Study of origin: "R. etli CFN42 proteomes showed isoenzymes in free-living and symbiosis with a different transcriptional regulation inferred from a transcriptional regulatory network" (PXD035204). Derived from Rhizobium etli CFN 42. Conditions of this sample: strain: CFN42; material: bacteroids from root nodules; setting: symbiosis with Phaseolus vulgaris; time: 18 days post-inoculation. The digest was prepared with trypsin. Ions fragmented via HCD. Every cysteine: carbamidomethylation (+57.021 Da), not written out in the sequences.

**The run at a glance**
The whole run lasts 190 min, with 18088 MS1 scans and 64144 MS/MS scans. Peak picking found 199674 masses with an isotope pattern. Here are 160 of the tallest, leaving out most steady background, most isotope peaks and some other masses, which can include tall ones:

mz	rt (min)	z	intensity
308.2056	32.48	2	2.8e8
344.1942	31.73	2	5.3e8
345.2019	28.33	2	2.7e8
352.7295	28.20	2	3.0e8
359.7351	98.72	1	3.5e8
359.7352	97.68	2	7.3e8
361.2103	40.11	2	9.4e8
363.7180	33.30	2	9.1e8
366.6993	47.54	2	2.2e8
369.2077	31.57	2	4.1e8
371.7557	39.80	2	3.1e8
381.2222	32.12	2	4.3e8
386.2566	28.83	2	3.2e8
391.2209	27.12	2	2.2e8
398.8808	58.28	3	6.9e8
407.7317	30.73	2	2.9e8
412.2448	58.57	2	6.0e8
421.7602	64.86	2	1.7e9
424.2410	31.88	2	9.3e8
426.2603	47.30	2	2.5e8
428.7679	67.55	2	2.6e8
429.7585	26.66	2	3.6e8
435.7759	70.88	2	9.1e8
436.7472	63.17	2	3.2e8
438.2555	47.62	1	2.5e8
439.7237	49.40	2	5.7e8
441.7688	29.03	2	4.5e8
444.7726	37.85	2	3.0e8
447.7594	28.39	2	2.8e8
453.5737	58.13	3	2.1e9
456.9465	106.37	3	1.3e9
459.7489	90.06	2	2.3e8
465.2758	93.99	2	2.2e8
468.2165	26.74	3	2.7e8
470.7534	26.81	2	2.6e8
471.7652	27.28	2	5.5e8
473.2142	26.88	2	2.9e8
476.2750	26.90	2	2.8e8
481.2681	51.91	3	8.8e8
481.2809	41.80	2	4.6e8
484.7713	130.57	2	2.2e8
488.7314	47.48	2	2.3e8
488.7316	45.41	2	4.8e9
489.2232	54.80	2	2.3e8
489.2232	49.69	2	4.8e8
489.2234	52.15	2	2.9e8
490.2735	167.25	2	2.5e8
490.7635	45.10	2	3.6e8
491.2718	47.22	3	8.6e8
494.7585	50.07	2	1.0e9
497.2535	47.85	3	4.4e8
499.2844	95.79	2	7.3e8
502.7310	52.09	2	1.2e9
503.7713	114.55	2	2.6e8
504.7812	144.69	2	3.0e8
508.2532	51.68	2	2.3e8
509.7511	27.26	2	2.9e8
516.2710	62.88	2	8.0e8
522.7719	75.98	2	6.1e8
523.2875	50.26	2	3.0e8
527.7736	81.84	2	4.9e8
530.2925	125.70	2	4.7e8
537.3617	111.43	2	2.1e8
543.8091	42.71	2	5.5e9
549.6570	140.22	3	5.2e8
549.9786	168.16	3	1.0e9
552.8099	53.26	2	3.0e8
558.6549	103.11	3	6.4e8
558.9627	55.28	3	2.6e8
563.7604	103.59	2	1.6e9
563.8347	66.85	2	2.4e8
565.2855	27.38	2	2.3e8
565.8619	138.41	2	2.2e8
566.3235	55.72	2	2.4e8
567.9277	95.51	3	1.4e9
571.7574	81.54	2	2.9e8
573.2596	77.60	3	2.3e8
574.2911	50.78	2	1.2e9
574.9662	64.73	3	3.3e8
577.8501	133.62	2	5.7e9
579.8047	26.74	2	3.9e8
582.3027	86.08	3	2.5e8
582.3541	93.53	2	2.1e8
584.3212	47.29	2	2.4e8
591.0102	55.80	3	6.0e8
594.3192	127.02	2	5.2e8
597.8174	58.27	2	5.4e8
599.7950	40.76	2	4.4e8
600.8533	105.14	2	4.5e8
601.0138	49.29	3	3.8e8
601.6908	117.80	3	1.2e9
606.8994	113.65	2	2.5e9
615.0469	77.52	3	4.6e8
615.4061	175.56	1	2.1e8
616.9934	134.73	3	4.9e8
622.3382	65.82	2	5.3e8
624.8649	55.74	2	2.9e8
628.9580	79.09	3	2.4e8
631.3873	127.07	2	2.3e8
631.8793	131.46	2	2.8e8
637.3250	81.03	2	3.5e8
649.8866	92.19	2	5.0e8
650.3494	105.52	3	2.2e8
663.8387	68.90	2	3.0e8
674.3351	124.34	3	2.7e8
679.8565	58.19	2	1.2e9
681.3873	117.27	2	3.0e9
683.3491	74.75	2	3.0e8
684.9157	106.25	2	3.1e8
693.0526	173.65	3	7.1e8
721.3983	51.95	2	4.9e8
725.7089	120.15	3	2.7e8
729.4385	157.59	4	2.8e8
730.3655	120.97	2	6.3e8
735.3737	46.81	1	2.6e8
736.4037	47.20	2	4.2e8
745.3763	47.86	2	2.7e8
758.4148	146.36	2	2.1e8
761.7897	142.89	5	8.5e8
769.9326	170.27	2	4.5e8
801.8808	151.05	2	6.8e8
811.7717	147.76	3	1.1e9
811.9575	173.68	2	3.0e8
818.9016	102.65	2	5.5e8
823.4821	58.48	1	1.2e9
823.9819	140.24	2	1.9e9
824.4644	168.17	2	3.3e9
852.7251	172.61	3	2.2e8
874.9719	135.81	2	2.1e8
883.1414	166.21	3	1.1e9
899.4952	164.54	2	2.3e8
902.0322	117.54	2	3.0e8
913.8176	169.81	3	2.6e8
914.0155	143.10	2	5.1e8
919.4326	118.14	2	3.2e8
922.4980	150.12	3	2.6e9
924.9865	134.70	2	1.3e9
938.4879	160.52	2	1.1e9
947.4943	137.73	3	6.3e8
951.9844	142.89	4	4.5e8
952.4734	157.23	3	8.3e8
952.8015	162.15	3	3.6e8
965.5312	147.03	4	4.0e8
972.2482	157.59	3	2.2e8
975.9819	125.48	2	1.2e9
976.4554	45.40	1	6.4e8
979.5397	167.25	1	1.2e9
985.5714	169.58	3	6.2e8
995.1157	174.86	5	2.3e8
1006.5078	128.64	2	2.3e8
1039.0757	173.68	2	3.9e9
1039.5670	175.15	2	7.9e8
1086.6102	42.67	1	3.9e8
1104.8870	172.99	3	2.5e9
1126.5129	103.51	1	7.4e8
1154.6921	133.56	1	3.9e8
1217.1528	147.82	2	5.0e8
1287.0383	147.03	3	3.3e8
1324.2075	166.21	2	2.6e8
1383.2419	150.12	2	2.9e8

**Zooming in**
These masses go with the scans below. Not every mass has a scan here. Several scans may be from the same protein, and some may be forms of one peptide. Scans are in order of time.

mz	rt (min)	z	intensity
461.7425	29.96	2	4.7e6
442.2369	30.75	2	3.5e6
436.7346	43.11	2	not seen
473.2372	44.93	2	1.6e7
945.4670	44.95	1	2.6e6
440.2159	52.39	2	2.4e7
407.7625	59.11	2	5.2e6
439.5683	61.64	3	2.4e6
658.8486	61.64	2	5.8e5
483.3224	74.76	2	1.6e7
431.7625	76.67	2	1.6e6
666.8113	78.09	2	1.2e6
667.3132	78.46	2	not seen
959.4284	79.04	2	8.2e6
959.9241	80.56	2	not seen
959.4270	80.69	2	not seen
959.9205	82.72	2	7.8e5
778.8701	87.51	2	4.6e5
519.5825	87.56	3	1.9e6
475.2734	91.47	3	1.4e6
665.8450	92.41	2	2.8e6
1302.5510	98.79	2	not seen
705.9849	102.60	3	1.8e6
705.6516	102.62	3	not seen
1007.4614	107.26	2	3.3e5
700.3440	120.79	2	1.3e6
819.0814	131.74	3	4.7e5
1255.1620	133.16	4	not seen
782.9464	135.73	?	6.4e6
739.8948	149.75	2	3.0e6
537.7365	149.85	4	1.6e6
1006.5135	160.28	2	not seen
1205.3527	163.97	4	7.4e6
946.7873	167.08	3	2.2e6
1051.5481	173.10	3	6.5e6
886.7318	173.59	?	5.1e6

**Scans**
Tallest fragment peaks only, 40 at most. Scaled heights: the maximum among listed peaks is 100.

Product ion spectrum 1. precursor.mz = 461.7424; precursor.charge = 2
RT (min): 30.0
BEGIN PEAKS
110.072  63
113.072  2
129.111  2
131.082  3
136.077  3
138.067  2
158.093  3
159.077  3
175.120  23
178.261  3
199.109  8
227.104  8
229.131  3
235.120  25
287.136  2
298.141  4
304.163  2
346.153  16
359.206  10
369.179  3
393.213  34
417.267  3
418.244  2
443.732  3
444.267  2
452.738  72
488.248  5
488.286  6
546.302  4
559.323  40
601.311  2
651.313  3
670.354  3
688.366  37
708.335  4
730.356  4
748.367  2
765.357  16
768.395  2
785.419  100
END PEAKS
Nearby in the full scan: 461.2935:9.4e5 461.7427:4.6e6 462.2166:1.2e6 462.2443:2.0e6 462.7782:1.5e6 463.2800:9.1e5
What each peak is: imm H 110.072 | y1-NH3 158.093 | y1 175.120 | internal PE-CO 199.109 | internal PE 227.104 | b2 235.120 | y2-NH3 287.136 | internal PEA 298.141 | y2 304.163 | b3-H2O 346.153 | internal PEAA 369.179 | y7++ 393.213 | prec-H2O++ 452.738 | y4 488.286 | y5 559.323 | b6-H2O 601.311 | y6-H2O 670.354 | y6 688.366 | b7-H2O 730.356 | b7 748.367 | y7-NH3 768.395 | y7 785.419
Match: HPEAALER (confidence 0.99)
From: Penicillin-binding protein 1A (mrcA, Q2K9P0)

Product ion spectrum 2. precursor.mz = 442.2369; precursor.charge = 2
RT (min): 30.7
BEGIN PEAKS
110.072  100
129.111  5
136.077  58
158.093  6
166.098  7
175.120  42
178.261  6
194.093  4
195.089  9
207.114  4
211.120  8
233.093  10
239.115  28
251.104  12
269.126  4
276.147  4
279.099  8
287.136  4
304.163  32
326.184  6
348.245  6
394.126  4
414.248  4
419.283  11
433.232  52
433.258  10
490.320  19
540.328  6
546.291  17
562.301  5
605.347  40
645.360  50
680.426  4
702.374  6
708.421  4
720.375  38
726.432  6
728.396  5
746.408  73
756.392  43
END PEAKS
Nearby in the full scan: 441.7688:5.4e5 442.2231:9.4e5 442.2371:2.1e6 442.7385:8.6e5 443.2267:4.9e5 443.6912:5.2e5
What each peak is: imm H 110.072 | y1-NH3 158.093 | y1 175.120 | a2 211.120 | b2 239.115 | y2-NH3 287.136 | y2 304.163 | prec-H2O++ 433.232 | b4-H2O 433.258 | y4 546.291 | b5-H2O 562.301 | y5 645.360 | y6-H2O 728.396 | y6 746.408
Match: HTVLEER (confidence 0.99)
From: Hypothetical conserved protein (RHE_PE00442, Q2JZX7)
Another precursor seems to contribute: RALQAPAR, 2+, precursor 441.77. Ions: y4 414.248 | b5 540.328 | b7 708.421 | y7 726.432

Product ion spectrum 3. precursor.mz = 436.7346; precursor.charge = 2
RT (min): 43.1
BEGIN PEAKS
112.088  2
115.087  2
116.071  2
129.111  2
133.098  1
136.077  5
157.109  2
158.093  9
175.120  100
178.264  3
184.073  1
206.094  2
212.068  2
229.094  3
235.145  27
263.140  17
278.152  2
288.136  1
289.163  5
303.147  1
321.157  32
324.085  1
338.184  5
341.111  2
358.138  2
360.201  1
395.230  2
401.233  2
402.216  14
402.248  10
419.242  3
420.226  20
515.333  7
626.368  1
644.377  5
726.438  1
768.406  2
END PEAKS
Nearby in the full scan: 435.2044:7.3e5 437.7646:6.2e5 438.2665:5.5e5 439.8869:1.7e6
What each peak is: imm R-NH3 112.088 | y1-H2O 157.109 | y1-NH3 158.093 | y1 175.120 | b2-NH3 212.068 | b2 229.094 | y3 289.163 | b3-NH3 341.111 | b3 358.138 | y4 402.248 | y5 515.333 | y6-H2O 626.368 | y6 644.377
Match: NNEILGGR (confidence 0.99)
From: Hypothetical conserved protein (RHE_PE00442, Q2JZX7)

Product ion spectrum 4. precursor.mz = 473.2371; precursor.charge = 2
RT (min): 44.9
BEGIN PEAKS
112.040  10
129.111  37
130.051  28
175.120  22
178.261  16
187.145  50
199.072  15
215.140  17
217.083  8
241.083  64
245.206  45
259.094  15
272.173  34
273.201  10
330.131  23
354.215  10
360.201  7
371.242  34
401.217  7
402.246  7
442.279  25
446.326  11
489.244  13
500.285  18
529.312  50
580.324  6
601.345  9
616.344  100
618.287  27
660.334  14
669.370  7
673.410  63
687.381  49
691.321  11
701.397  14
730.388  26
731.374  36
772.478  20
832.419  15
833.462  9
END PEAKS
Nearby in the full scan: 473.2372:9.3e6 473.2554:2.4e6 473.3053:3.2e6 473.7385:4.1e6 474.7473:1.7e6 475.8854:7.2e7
What each peak is: b1 130.051 | y1 175.120 | b2-H2O 241.083 | b2 259.094 | b3 330.131 | y3-NH3 354.215 | y3 371.242 | y4 442.279 | y5 529.312 | y6 616.344 | y7-H2O 669.370 | y7 687.381
Match: (+42.01)-SEASSAPVR (confidence 0.99)
From: Small ribosomal subunit protein bS18 (rpsR, Q2KA94)

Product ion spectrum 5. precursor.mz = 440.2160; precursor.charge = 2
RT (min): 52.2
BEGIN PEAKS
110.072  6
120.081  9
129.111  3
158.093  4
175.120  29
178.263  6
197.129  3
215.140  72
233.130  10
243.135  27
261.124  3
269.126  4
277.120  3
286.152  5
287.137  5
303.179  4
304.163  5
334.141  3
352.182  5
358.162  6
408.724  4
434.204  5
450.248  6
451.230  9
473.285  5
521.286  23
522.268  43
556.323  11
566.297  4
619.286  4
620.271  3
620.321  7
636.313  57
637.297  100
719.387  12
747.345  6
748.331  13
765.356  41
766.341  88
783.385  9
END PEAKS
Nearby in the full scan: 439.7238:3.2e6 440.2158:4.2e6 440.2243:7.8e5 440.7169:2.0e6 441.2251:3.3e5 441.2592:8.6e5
What each peak is: imm F 120.081 | y1-NH3 158.093 | y1 175.120 | a2 215.140 | b2 243.135 | internal FE 277.120 | y2-H2O 286.152 | y2-NH3 287.137 | y2 304.163 | internal DAF 334.141 | b3 358.162 | y3-NH3 434.204 | y3 451.230 | y4 522.268 | y5-H2O 619.286 | y5-NH3 620.271 | y5 637.297 | y6-H2O 748.331 | y6 766.341
Match: IEDAFER (confidence 0.45); alternatively EIDAFER (confidence 0.25)
These differ by one swap of neighbours.

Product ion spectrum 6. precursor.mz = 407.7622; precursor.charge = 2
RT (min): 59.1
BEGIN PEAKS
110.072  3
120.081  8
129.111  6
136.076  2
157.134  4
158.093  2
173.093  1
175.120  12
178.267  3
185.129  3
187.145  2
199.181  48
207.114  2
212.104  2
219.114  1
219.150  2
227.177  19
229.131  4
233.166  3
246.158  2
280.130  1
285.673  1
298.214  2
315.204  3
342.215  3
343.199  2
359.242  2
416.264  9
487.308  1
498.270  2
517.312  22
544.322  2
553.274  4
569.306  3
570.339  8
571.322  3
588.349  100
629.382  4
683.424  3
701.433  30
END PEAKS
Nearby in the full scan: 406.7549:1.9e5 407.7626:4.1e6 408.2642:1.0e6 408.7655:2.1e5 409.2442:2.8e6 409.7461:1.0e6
What each peak is: internal LA-CO 157.134 | y1-NH3 158.093 | internal AT 173.093 | y1 175.120 | internal LA 185.129 | a2 199.181 | b2 227.177 | y2-NH3 229.131 | y2 246.158 | y6-H2O++ 285.673 | b3 298.214 | y3-NH3 342.215 | internal LATG 343.199 | y3 359.242 | y4 416.264 | y5 517.312 | y6-H2O 570.339 | y6-NH3 571.322 | y6 588.349 | y7-H2O 683.424 | y7 701.433
Match: ILATGIAR (confidence 0.99)
From: Hypothetical conserved protein (RHE_PE00442, Q2JZX7)

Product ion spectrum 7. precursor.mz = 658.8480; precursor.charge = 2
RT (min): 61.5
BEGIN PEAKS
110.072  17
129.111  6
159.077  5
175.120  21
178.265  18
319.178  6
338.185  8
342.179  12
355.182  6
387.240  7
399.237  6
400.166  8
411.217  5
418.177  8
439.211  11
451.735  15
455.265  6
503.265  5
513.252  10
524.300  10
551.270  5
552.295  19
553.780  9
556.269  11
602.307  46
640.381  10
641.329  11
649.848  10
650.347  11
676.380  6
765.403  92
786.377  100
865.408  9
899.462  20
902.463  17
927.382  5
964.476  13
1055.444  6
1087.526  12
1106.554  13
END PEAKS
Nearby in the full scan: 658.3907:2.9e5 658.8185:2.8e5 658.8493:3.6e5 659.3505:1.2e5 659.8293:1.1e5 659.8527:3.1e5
What each peak is: imm H 110.072 | y1 175.120 | internal PGFH 439.211 | y9++ 451.735 | a5 524.300 | b5 552.295 | y11++ 553.780 | y12++ 602.307 | prec-H2O++ 649.848 | prec-H2O++ M+1 650.347 | y8 765.403 | y9 902.463 | y11 1106.554
Match: LPGFHPGGNPAPR (confidence 0.90)
From: Probable cytochrome-c protein (RHE_CH00981, Q2KBJ4)
Another precursor seems to contribute: TGAGMLPAQDAER, 2+, precursor 658.82. Ions: b2 159.077 | b5 418.177 | y7 786.377 | y8 899.462 | y10 1087.526

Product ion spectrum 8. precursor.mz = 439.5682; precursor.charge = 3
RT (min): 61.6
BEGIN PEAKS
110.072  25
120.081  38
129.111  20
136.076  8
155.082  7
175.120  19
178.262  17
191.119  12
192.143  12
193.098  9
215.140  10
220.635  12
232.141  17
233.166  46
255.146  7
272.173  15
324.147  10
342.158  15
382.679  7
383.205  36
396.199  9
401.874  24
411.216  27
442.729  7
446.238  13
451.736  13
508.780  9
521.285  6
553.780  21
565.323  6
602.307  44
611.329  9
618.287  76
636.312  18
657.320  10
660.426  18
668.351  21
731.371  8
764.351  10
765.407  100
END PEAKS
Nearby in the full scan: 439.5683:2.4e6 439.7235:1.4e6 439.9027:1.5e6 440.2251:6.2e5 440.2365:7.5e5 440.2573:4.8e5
Same neutral mass as scan 7, in a different charge state and at about the same time. Shared peaks include that scan's y1, y8, y9++, y11++ and y12++.
What each peak is: imm H 110.072 | imm F 120.081 | internal PG 155.082 | y1 175.120 | y4++ 220.635 | y2-NH3 255.146 | y2 272.173 | internal GFH 342.158 | y8++ 383.205 | y12+++ 401.874 | y9++ 451.736 | y11++ 553.780 | y12++ 602.307 | y6 611.329 | y7 668.351 | y8 765.407
Match: LPGFHPGGNPAPR (confidence 0.99)
From: Probable cytochrome-c protein (RHE_CH00981, Q2KBJ4)

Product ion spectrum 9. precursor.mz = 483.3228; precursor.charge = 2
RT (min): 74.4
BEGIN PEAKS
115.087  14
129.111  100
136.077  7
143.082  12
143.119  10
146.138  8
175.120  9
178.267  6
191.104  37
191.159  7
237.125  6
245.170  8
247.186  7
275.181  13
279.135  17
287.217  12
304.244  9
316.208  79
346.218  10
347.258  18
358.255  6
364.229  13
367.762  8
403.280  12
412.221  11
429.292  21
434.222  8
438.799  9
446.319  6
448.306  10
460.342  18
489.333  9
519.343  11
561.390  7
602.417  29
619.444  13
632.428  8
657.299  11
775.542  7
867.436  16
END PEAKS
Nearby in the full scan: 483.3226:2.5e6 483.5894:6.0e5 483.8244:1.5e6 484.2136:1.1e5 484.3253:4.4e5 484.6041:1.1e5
What each peak is: nothing assigned
Match: no peptide assigned

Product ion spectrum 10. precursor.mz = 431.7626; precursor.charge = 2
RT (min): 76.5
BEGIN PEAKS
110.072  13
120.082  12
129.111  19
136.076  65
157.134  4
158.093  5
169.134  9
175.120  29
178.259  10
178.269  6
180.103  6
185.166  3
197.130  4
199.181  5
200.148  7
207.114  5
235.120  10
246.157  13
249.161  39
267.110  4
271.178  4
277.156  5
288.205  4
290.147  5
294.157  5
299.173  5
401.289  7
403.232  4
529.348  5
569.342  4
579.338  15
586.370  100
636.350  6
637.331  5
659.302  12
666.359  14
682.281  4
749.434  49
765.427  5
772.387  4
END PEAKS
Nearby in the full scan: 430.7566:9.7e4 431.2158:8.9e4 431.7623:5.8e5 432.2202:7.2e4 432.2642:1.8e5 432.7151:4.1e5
What each peak is: imm Y 136.076 | y1-NH3 158.093 | y1 175.120 | a2 249.161 | y2-NH3 271.178 | b2 277.156 | y2 288.205 | internal GQL 299.173 | y3 401.289 | y4 529.348 | y5-NH3 569.342 | y5 586.370 | y6 749.434
Match: LYGQLIR (confidence 0.99)
From: Acetyl-CoA acetyltransferase (Beta-ketothiolase) protein (phbAf, Q2JZS8)

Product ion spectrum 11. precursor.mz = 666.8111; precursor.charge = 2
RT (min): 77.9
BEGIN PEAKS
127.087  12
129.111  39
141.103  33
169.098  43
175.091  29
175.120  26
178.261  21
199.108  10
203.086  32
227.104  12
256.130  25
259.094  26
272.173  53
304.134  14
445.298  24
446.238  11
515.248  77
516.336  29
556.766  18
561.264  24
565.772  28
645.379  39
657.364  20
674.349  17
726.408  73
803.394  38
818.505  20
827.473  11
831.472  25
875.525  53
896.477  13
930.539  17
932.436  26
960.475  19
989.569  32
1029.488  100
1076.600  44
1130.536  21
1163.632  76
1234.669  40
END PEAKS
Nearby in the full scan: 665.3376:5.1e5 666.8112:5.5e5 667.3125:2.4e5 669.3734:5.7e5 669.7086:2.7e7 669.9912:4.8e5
What each peak is: a2 175.091 | y1 175.120 | b2 203.086 | b3 304.134 | y4 446.238 | y9++ 515.248 | y10-H2O++ 556.766 | y5 561.264 | y10++ 565.772 | y6 674.349 | y7 803.394 | y8 932.436 | y9 1029.488 | y10 1130.536
Match: AMTPEEIDEAAR (confidence 0.99)
From: Probable cytochrome-c protein (RHE_CH00981, Q2KBJ4)

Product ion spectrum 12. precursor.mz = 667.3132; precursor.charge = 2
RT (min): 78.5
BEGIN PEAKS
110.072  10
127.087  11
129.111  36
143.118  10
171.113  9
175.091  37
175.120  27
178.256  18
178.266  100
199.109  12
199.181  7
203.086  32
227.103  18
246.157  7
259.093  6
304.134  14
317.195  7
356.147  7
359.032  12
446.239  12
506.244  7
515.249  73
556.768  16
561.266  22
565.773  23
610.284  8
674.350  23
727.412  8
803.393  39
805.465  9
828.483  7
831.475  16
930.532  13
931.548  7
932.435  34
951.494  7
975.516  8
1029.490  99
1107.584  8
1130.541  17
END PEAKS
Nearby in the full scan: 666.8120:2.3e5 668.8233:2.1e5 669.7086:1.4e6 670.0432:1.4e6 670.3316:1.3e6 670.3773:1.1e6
What each peak is: internal TP-CO 171.113 | a2 175.091 | y1 175.120 | internal TP 199.109 | b2 203.086 | internal PE 227.103 | y2 246.157 | internal EE 259.093 | b3 304.134 | y3 317.195 | internal PEE 356.147 | y4 446.239 | y9-H2O++ 506.244 | y9++ 515.249 | y10-H2O++ 556.768 | y5 561.266 | y10++ 565.773 | y6 674.350 | y7 803.393 | y8 932.435 | y9 1029.490 | y10 1130.541
Match: AMTPEEIDEAAR isolated at M+1 (confidence 0.99)
From: Probable cytochrome-c protein (RHE_CH00981, Q2KBJ4)

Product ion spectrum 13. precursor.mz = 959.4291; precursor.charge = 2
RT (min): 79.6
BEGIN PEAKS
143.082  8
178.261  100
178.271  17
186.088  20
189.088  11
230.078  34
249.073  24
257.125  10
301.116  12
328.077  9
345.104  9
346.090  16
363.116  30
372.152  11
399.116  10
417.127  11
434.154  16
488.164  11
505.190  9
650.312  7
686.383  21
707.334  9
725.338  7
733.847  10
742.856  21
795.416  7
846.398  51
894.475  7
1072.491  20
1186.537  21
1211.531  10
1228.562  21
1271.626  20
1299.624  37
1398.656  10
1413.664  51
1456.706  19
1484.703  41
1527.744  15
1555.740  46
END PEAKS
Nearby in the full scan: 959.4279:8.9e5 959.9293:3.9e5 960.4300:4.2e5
What each peak is: internal AA 143.082 | internal NA 186.088 | b2 189.088 | internal ND 230.078 | y2 249.073 | internal NAA 257.125 | internal AND 301.116 | y3-H2O 345.104 | y3-NH3 346.090 | y3 363.116 | internal AAND 372.152 | y4-NH3 417.127 | y4 434.154 | y5-NH3 488.164 | y5 505.190 | b12++ 650.312 | b13++ 707.334 | b14-H2O++ 733.847 | b14++ 742.856 | b8 846.398 | b10 1072.491 | b11 1186.537 | y11-NH3 1211.531 | y11 1228.562 | a12 1271.626 | b12 1299.624 | y13 1398.656 | b13 1413.664 | a14 1456.706 | b14 1484.703 | a15 1527.744 | b15 1555.740
Match: TSTDDGIRPENLNAANDD (confidence 0.99)
From: Hypothetical conserved protein (RHE_CH01551, Q2K9Y3)

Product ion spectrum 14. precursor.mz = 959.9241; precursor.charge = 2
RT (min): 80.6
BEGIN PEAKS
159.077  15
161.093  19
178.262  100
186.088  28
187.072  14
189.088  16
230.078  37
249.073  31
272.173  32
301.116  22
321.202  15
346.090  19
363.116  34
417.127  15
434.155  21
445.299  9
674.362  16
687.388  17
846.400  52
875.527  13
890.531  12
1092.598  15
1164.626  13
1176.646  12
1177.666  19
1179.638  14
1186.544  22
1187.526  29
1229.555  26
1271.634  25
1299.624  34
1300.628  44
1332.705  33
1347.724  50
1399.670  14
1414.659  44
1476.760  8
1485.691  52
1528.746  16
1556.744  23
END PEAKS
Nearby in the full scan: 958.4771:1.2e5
Against scan 13, the neutral mass is about 0.99 Da heavier. The peaks in common include that scan's b2, b8, b11, b12, y2, y3 and y4. Shifted by that mass: scan 13's b13 to 1414.659, b14 to 1485.691, b15 to 1556.744, y11 to 1229.555, y13 to 1399.670.
What each peak is: internal N(+0.98)A-CO 159.077 | a2 161.093 | internal AN 186.088 | internal N(+0.98)A 187.072 | b2 189.088 | internal ND 230.078 | y2 249.073 | internal AND 301.116 | y3-NH3 346.090 | y3 363.116 | y4-NH3 417.127 | y4 434.155 | b8 846.400 | b11 1186.544 | y11 1229.555 | a12 1271.634 | b12 1299.624 | b12 M+1 1300.628 | y13 1399.670 | b13 1414.659 | b14 1485.691 | b15 1556.744
Match: TSTDDGIRPENLN(+0.98)AANDD (confidence 0.80); alternatively TSTDDGIRPEN(+0.98)LNAANDD (confidence 0.20)
These differ only in where the modification sits.
From: Hypothetical conserved protein (RHE_CH01551, Q2K9Y3)

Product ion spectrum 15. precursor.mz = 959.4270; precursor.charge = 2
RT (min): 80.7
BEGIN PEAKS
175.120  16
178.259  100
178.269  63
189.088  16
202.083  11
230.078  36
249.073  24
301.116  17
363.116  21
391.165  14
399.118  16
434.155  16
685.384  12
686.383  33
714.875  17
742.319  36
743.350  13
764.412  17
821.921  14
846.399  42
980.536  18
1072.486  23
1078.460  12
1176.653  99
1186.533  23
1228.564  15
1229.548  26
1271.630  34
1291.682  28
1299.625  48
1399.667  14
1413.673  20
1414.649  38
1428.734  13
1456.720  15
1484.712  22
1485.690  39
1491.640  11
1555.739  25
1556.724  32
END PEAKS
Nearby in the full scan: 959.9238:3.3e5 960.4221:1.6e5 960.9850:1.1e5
The same precursor as scan 13. Recurring here: that scan's b12, b13, b14, b15, y2, y3, y4 and y11.
What each peak is: b2 189.088 | y2 249.073 | internal AND 301.116 | y3 363.116 | y4 434.155 | b8 846.399 | b10 1072.486 | b11 1186.533 | y11 1228.564 | a12 1271.630 | b12 1299.625 | b13 1413.673 | a14 1456.720 | b14 1484.712 | b15 1555.739
Match: TSTDDGIRPENLNAANDD (confidence 0.99)
From: Hypothetical conserved protein (RHE_CH01551, Q2K9Y3)

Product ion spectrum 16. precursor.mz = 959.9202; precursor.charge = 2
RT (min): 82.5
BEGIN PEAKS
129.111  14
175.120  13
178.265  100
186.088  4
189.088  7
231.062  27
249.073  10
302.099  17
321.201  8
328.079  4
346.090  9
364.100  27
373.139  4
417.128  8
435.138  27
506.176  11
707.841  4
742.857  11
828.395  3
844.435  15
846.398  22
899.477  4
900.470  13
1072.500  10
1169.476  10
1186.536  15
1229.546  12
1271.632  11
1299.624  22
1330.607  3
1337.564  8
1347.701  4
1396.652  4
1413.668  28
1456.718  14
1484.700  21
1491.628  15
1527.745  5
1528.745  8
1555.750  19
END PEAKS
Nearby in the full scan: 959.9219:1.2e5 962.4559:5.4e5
Relative to scan 13, the neutral mass is about 0.98 Da heavier. Recurring here: that scan's b10, b11, b12, b13, b14, b14++, b15 and y2. Moved by the same mass: scan 13's y3 to 364.100, y4 to 435.138, y5 to 506.176, y11 to 1229.546.
What each peak is: internal NA 186.088 | b2 189.088 | y2-H2O 231.062 | y2 249.073 | internal AN(+0.98)D 302.099 | y3-H2O 346.090 | y3 364.100 | internal AAN(+0.98)D 373.139 | y4-H2O 417.128 | y4 435.138 | y5 506.176 | b14++ 742.857 | b8-H2O 828.395 | b8 846.398 | b10 1072.500 | b11 1186.536 | y11 1229.546 | a12 1271.632 | b12 1299.624 | b13-NH3 1396.652 | b13 1413.668 | a14 1456.718 | b14 1484.700 | a15 1527.745 | b15 1555.750
Match: TSTDDGIRPENLNAAN(+0.98)DD (confidence 0.99)
From: Hypothetical conserved protein (RHE_CH01551, Q2K9Y3)

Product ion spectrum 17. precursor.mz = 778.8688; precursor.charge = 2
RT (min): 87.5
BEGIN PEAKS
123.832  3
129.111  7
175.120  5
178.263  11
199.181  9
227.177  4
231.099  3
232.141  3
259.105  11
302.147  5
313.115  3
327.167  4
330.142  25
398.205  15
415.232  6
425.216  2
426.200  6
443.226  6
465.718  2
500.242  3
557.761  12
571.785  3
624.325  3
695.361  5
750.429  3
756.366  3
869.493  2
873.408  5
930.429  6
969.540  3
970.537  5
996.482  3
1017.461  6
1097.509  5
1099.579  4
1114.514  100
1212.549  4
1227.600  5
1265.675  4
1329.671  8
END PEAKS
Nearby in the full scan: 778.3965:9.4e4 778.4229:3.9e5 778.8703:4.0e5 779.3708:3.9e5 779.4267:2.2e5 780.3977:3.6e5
What each peak is: y1 175.120 | b3 259.105 | a4 302.147 | b4-NH3 313.115 | b4 330.142 | a5 415.232 | b5-H2O 425.216 | b5-NH3 426.200 | b5 443.226 | y8++ 465.718 | y4 500.242 | y10++ 557.761 | y7 873.408 | y8 930.429 | y9 1017.461 | y10 1114.514 | y11 1227.600
Match: SGNALPSGPFEMGHR (confidence 0.99)
From: Hypothetical conserved protein (RHE_PE00442, Q2JZX7)

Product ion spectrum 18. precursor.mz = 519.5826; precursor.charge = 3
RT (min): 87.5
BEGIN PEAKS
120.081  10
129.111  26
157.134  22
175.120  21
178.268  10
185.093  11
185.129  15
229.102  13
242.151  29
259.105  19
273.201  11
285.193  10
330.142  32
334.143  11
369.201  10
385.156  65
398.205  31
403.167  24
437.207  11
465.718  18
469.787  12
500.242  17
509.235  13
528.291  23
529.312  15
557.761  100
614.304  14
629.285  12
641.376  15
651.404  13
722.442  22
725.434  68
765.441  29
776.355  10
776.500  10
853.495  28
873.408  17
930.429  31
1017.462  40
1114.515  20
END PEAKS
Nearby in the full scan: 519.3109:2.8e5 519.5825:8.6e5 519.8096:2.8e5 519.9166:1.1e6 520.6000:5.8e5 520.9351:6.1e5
The same neutral mass as scan 17, at another charge and at about the same time. Shared peaks include scan 17's y1, y4, y7, y8, y8++, y9, y10 and y10++.
What each peak is: imm F 120.081 | internal AL-CO 157.134 | y1 175.120 | internal PS 185.093 | internal AL 185.129 | b3 259.105 | b4 330.142 | y3 369.201 | y7++ 437.207 | y8++ 465.718 | y4 500.242 | y9++ 509.235 | y10++ 557.761 | y11++ 614.304 | y5 629.285 | y6 776.355 | y7 873.408 | y8 930.429 | y9 1017.462 | y10 1114.515
Match: SGNALPSGPFEMGHR (confidence 0.99)
From: Hypothetical conserved protein (RHE_PE00442, Q2JZX7)

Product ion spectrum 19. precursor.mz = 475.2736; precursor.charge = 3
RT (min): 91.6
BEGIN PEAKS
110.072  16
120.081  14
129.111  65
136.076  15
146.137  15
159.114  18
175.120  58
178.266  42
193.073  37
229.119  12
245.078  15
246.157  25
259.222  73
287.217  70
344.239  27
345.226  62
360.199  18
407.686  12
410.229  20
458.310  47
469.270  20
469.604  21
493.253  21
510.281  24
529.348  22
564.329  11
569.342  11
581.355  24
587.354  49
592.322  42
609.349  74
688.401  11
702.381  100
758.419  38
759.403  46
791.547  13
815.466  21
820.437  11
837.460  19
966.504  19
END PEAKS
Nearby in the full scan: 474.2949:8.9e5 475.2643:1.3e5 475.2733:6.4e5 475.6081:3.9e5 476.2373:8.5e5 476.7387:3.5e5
What each peak is: y1 175.120 | internal LD 229.119 | internal DE 245.078 | y2 246.157 | y3 345.226 | b8-H2O++ 410.229 | y4 458.310 | prec-H2O+++ 469.270 | prec-H2O+++ M+1 469.604 | b5-NH3 493.253 | b5 510.281 | y5-H2O 569.342 | a6 581.355 | y5 587.354 | b6-NH3 592.322 | b6 609.349 | y6 702.381 | y7 815.466 | b8-NH3 820.437 | b8 837.460 | b9 966.504
Match: QGRPAVLDEIVAR (confidence 0.99)
From: Hypothetical conserved protein (RHE_PE00442, Q2JZX7)

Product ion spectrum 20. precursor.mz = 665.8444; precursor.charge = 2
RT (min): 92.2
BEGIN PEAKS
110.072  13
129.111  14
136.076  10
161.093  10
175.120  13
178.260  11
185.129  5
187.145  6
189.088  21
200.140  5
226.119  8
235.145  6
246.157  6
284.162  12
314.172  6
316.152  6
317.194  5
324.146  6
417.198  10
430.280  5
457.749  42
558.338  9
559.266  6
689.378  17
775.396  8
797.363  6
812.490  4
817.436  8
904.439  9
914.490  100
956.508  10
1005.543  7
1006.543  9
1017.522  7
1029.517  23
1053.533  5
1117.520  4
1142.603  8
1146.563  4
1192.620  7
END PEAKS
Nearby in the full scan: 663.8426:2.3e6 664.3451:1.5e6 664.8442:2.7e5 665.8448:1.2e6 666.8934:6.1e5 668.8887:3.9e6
What each peak is: a2 161.093 | y1 175.120 | internal LA 185.129 | b2 189.088 | internal PQ 226.119 | y2 246.157 | b3-H2O 284.162 | internal SLD 316.152 | y3 317.194 | b4 417.198 | y4 430.280 | y8++ 457.749 | y5 558.338 | y6 689.378 | y7 817.436 | y8 914.490 | y9 1029.517 | y10 1142.603
Match: TSLDPQMQLAAR (confidence 0.99)
From: Penicillin-binding protein 1A (mrcA, Q2K9P0)

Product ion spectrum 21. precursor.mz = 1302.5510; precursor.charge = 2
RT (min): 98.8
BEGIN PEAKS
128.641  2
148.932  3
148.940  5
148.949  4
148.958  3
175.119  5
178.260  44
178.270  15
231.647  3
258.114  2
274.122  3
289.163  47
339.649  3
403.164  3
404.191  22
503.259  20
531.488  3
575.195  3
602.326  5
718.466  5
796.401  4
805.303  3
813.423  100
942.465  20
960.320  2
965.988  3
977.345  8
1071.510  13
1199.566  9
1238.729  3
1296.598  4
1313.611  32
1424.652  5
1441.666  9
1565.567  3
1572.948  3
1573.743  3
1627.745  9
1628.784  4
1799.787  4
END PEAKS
What each peak is: y1 175.119 | b2 274.122 | y2 289.163 | b3 403.164 | y3 404.191 | y4 503.259 | y5 602.326 | y7-NH3 796.401 | b7 805.303 | y7 813.423 | y8 942.465 | b9-NH3 960.320 | b9 977.345 | y9 1071.510 | y10 1199.566 | y11 1313.611 | y12-NH3 1424.652 | y12 1441.666 | y13 1627.745 | y15 1799.787
Match: LCEGCNAGDWQNQEEPNVVDNR (confidence 0.99)
From: Penicillin-binding protein 1A (mrcA, Q2K9P0)

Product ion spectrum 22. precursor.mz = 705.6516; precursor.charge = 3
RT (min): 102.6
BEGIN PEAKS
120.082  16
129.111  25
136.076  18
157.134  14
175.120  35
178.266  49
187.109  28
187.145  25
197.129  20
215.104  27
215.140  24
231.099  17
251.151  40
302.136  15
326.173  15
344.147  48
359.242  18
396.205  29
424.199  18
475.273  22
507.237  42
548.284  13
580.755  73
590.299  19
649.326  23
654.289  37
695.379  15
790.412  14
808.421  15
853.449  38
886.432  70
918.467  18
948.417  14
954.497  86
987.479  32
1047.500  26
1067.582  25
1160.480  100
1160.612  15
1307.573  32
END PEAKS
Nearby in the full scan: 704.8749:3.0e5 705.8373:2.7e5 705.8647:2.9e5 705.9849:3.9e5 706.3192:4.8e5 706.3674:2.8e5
What each peak is: imm F 120.082 | imm Y 136.076 | y1 175.120 | a2 187.145 | b2-H2O 197.129 | b2 215.140 | internal TEA 302.136 | b3-H2O 326.173 | y10++ 580.755 | y11++ 654.289 | y8 948.417 | y11 1307.573
Match: ITETEAYFPDDEASHSFR (confidence 0.90)
From: Putative 3-methyladenine DNA glycosylase (RHE_CH03355, Q2K4W8)

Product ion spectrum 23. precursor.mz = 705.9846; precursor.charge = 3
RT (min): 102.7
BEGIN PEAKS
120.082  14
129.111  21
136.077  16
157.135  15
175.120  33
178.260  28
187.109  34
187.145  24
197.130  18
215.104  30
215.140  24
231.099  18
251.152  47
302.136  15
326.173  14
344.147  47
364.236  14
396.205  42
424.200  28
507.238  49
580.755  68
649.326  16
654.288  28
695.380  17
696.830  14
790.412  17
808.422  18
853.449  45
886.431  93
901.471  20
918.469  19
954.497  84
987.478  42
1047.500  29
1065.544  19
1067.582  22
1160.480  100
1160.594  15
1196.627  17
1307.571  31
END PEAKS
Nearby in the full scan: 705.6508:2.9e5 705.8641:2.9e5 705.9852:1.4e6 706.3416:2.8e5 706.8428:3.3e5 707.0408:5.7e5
What each peak is: imm F 120.082 | imm Y 136.077 | y1 175.120 | a2 187.145 | b2-H2O 197.130 | b2 215.140 | internal TEA 302.136 | b3-H2O 326.173 | y10++ 580.755 | y11++ 654.288 | y11 1307.571
Match: ITETEAYFPDDEASHSFR isolated at M+1 (confidence 0.60)
From: Putative 3-methyladenine DNA glycosylase (RHE_CH03355, Q2K4W8), if the peptide is right

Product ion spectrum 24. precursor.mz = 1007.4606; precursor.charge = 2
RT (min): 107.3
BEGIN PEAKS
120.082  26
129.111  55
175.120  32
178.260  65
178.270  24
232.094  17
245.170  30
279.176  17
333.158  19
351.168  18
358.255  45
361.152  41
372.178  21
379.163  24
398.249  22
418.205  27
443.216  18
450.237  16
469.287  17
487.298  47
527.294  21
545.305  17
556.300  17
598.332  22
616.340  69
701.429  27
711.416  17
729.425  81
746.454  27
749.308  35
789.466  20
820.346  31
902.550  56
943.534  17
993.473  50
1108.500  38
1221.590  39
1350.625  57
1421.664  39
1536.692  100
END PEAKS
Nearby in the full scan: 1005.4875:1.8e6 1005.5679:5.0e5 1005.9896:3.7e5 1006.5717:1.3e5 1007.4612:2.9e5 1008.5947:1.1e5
What each peak is: nothing assigned
Match: no peptide assigned

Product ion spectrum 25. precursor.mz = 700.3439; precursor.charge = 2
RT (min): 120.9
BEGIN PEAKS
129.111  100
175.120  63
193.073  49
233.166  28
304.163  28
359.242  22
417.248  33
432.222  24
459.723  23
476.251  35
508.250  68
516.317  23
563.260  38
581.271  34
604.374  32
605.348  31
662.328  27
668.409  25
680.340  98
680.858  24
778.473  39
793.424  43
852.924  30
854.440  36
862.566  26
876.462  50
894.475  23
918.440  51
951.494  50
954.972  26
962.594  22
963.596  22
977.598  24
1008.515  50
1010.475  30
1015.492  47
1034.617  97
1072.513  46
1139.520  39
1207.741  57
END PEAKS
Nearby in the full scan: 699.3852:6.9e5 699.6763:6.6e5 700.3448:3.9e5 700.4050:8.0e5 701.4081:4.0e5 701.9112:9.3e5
What each peak is: y1 175.120 | a2 233.166 | y6-H2O 662.328 | y6 680.340 | y9 1010.475 | y10 1139.520
Match: IFEAMQSGDFVR (confidence 0.60)
From: Probable transcriptional regulator protein (RHE_PF00163, Q2JZD2), if the peptide is right
Another precursor seems to contribute: HGGEVTVLTMGPPM(+15.99)AEDALR, 3+, precursor 699.68. Ions: y3 359.242 | b6 581.271 | b8 793.424 | y8 918.440 | y9 1015.492 | y10 1072.513

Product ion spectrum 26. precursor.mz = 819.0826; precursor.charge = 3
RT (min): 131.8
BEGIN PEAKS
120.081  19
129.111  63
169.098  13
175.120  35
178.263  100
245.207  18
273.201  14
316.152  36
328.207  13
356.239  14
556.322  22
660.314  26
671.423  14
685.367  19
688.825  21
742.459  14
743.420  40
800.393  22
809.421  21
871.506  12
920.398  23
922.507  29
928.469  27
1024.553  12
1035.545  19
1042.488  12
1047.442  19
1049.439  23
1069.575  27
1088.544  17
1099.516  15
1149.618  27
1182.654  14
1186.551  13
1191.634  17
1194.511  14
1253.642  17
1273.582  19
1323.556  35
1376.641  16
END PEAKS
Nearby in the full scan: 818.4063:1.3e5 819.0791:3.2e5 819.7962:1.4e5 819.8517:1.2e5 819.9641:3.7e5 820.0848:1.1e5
What each peak is: imm F 120.081 | y1 175.120 | y6 556.322 | y7 685.367 | y8 800.393 | b8 809.421 | b9 922.507 | y10 1042.488 | b10 1069.575 | y11 1099.516 | b11 1182.654 | y12 1186.551 | y13 1273.582
Match: STLEAHGIIFLSSGNQDEGGPGIR (confidence 0.90)
From: Hypothetical conserved protein (RHE_CH01551, Q2K9Y3)

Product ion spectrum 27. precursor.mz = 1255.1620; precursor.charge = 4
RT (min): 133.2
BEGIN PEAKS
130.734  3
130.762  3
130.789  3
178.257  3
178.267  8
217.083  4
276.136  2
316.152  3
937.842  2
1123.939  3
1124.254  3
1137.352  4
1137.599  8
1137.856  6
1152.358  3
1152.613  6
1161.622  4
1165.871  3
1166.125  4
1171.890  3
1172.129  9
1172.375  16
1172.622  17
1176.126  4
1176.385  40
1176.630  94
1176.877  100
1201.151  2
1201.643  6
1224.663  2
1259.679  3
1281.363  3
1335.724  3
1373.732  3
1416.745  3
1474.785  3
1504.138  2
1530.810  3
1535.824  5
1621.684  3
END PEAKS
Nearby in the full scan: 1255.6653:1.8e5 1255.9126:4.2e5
What each peak is: nothing assigned
Match: no reliable match

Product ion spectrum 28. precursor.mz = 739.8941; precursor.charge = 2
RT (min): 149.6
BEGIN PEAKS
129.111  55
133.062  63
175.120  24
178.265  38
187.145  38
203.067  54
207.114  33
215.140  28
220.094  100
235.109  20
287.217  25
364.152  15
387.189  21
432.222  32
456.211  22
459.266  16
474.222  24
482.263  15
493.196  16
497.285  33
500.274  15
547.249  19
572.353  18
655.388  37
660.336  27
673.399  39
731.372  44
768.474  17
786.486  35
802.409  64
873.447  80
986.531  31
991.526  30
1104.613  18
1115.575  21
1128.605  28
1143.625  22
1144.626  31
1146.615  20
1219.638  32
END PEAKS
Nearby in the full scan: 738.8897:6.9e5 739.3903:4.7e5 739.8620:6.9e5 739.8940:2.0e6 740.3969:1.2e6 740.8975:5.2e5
What each peak is: nothing assigned
Match: not identified

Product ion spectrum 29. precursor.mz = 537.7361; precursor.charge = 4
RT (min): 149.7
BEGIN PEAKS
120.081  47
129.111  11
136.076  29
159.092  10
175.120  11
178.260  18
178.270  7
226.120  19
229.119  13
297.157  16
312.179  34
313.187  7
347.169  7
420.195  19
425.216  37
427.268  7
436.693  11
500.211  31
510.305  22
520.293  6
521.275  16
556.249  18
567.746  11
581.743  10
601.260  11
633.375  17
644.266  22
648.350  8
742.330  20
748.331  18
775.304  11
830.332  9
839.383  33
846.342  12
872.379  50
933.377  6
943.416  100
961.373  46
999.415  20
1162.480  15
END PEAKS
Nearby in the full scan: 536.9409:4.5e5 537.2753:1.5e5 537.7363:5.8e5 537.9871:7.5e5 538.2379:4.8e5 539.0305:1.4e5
What each peak is: imm F 120.081 | imm Y 136.076 | imm W 159.092 | y1 175.120 | y2 312.179 | y6++ 420.195 | b8++ 500.211 | y4 556.249 | b9++ 581.743 | y5 742.330 | y6 839.383 | b8 999.415 | b9 1162.480
Match: PGWHGWYDYFPWEDHR (confidence 0.90)
From: Hypothetical conserved protein (RHE_PE00442, Q2JZX7)

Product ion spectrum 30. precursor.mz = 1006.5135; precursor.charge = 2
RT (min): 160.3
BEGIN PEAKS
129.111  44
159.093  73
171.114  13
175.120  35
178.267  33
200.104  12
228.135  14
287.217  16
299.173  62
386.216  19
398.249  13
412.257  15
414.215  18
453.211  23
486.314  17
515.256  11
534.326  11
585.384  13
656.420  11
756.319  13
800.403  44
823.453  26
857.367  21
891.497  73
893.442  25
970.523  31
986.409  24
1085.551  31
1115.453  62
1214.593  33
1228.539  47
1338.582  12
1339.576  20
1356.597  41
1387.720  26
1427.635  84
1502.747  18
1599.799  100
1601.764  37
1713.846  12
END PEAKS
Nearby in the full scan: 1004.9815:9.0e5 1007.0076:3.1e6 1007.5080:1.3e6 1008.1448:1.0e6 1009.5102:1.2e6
What each peak is: nothing assigned
Match: no reliable match

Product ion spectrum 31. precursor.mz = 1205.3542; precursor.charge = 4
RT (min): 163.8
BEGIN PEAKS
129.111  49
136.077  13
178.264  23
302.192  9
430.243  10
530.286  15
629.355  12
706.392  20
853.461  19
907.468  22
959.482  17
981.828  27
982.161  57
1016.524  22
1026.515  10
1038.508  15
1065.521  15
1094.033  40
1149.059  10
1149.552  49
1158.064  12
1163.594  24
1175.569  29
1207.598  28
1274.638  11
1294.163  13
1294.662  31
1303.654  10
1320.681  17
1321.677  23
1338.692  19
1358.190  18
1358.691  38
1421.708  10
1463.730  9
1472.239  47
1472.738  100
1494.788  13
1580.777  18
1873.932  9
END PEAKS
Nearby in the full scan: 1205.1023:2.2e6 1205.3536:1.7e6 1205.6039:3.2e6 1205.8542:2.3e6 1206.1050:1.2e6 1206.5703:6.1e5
What each peak is: nothing assigned
Match: none found

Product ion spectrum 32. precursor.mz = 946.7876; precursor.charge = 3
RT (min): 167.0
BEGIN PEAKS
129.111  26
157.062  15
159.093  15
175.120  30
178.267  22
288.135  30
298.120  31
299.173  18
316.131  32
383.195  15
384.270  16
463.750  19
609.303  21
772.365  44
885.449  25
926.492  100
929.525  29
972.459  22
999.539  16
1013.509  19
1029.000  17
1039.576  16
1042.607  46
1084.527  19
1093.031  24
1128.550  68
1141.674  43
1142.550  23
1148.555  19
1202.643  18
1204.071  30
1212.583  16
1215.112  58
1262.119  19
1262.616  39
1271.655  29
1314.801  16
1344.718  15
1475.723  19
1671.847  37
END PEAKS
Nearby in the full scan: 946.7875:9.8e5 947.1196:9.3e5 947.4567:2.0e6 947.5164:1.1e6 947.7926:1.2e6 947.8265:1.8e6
What each peak is: imm W 159.093 | y1 175.120 | a2 288.135 | b2-H2O 298.120 | b2 316.131 | y5 609.303 | y6 772.365 | y7 885.449 | y8 1013.509 | y9 1142.550 | y19++ 1148.555 | y20-NH3++ 1204.071 | y20++ 1212.583 | y21++ 1262.119 | y21++ M+1 1262.616 | y12 1475.723 | y14 1671.847
Match: EWVQEQTEHPVGYLEQLYTFADR (confidence 0.99)
From: Hypothetical conserved protein (RHE_PE00442, Q2JZX7)

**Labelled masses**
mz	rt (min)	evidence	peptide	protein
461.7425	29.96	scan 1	HPEAALER	mrcA
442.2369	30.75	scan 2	HTVLEER	Hypothetical conserved protein (Q2JZX7)
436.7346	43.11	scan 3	NNEILGGR	Hypothetical conserved protein (Q2JZX7)
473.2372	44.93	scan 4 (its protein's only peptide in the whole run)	(+42.01)-SEASSAPVR	rpsR (rests on one peptide)
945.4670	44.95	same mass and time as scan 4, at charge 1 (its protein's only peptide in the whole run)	(+42.01)-SEASSAPVR	rpsR (rests on one peptide)
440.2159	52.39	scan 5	IEDAFER (only a guess)	-
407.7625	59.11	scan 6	ILATGIAR	Hypothetical conserved protein (Q2JZX7)
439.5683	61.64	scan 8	LPGFHPGGNPAPR	Probable cytochrome-c protein (Q2KBJ4)
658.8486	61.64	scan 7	LPGFHPGGNPAPR	Probable cytochrome-c protein (Q2KBJ4)
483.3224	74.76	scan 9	no label	-
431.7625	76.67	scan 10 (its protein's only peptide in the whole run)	LYGQLIR	phbAf (rests on one peptide)
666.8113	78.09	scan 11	AMTPEEIDEAAR	Probable cytochrome-c protein (Q2KBJ4)
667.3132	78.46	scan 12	AMTPEEIDEAAR isolated at M+1	Probable cytochrome-c protein (Q2KBJ4)
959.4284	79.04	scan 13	TSTDDGIRPENLNAANDD	Hypothetical conserved protein (Q2K9Y3)
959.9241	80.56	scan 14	TSTDDGIRPENLN(+0.98)AANDD (site uncertain)	Hypothetical conserved protein (Q2K9Y3)
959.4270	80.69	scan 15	TSTDDGIRPENLNAANDD	Hypothetical conserved protein (Q2K9Y3)
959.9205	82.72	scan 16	TSTDDGIRPENLNAAN(+0.98)DD	Hypothetical conserved protein (Q2K9Y3)
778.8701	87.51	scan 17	SGNALPSGPFEMGHR	Hypothetical conserved protein (Q2JZX7)
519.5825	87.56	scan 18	SGNALPSGPFEMGHR	Hypothetical conserved protein (Q2JZX7)
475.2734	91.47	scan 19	QGRPAVLDEIVAR	Hypothetical conserved protein (Q2JZX7)
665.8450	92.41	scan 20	TSLDPQMQLAAR	mrcA
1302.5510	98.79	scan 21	LCEGCNAGDWQNQEEPNVVDNR	mrcA
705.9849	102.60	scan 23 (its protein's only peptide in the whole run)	ITETEAYFPDDEASHSFR isolated at M+1 (uncertain)	RHE_CH03355, if the peptide is right (rests on one peptide)
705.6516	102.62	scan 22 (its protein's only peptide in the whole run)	ITETEAYFPDDEASHSFR	RHE_CH03355 (rests on one peptide)
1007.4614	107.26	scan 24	no label	-
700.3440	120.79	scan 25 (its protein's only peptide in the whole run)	IFEAMQSGDFVR (uncertain)	Probable transcriptional regulator protein (Q2JZD2), if the peptide is right (rests on one peptide)
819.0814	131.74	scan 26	STLEAHGIIFLSSGNQDEGGPGIR	Hypothetical conserved protein (Q2K9Y3)
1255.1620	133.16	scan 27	no label	-
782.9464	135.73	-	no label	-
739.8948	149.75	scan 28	no label	-
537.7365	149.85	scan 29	PGWHGWYDYFPWEDHR	Hypothetical conserved protein (Q2JZX7)
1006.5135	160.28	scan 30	no label	-
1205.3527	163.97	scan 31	no label	-
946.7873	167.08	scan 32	EWVQEQTEHPVGYLEQLYTFADR	Hypothetical conserved protein (Q2JZX7)
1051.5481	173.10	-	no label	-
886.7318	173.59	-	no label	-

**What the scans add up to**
- Scans 1, 20 and 21: 3 peptides of Penicillin-binding protein 1A (mrcA, Q2K9P0). These scans cover residues 218-225, 295-306 and 622-643 of its 819 residues.
- Scans 2, 3, 6, 17, 18, 19, 29 and 32: 7 peptides of Hypothetical conserved protein (RHE_PE00442, Q2JZX7). These scans cover residues 5-19, 27-49, 52-59, 78-106, 176-183 and 256-262 of its 274 residues.
- Scans 7, 8, 11 and 12: 2 peptides of Probable cytochrome-c protein (RHE_CH00981, Q2KBJ4). These scans cover residues 172-184 and 248-259 of its 272 residues.
- Scans 13, 14, 15, 16 and 26: 2 peptides of Hypothetical conserved protein (RHE_CH01551, Q2K9Y3). These scans cover residues 52-75 and 80-97 of its 97 residues.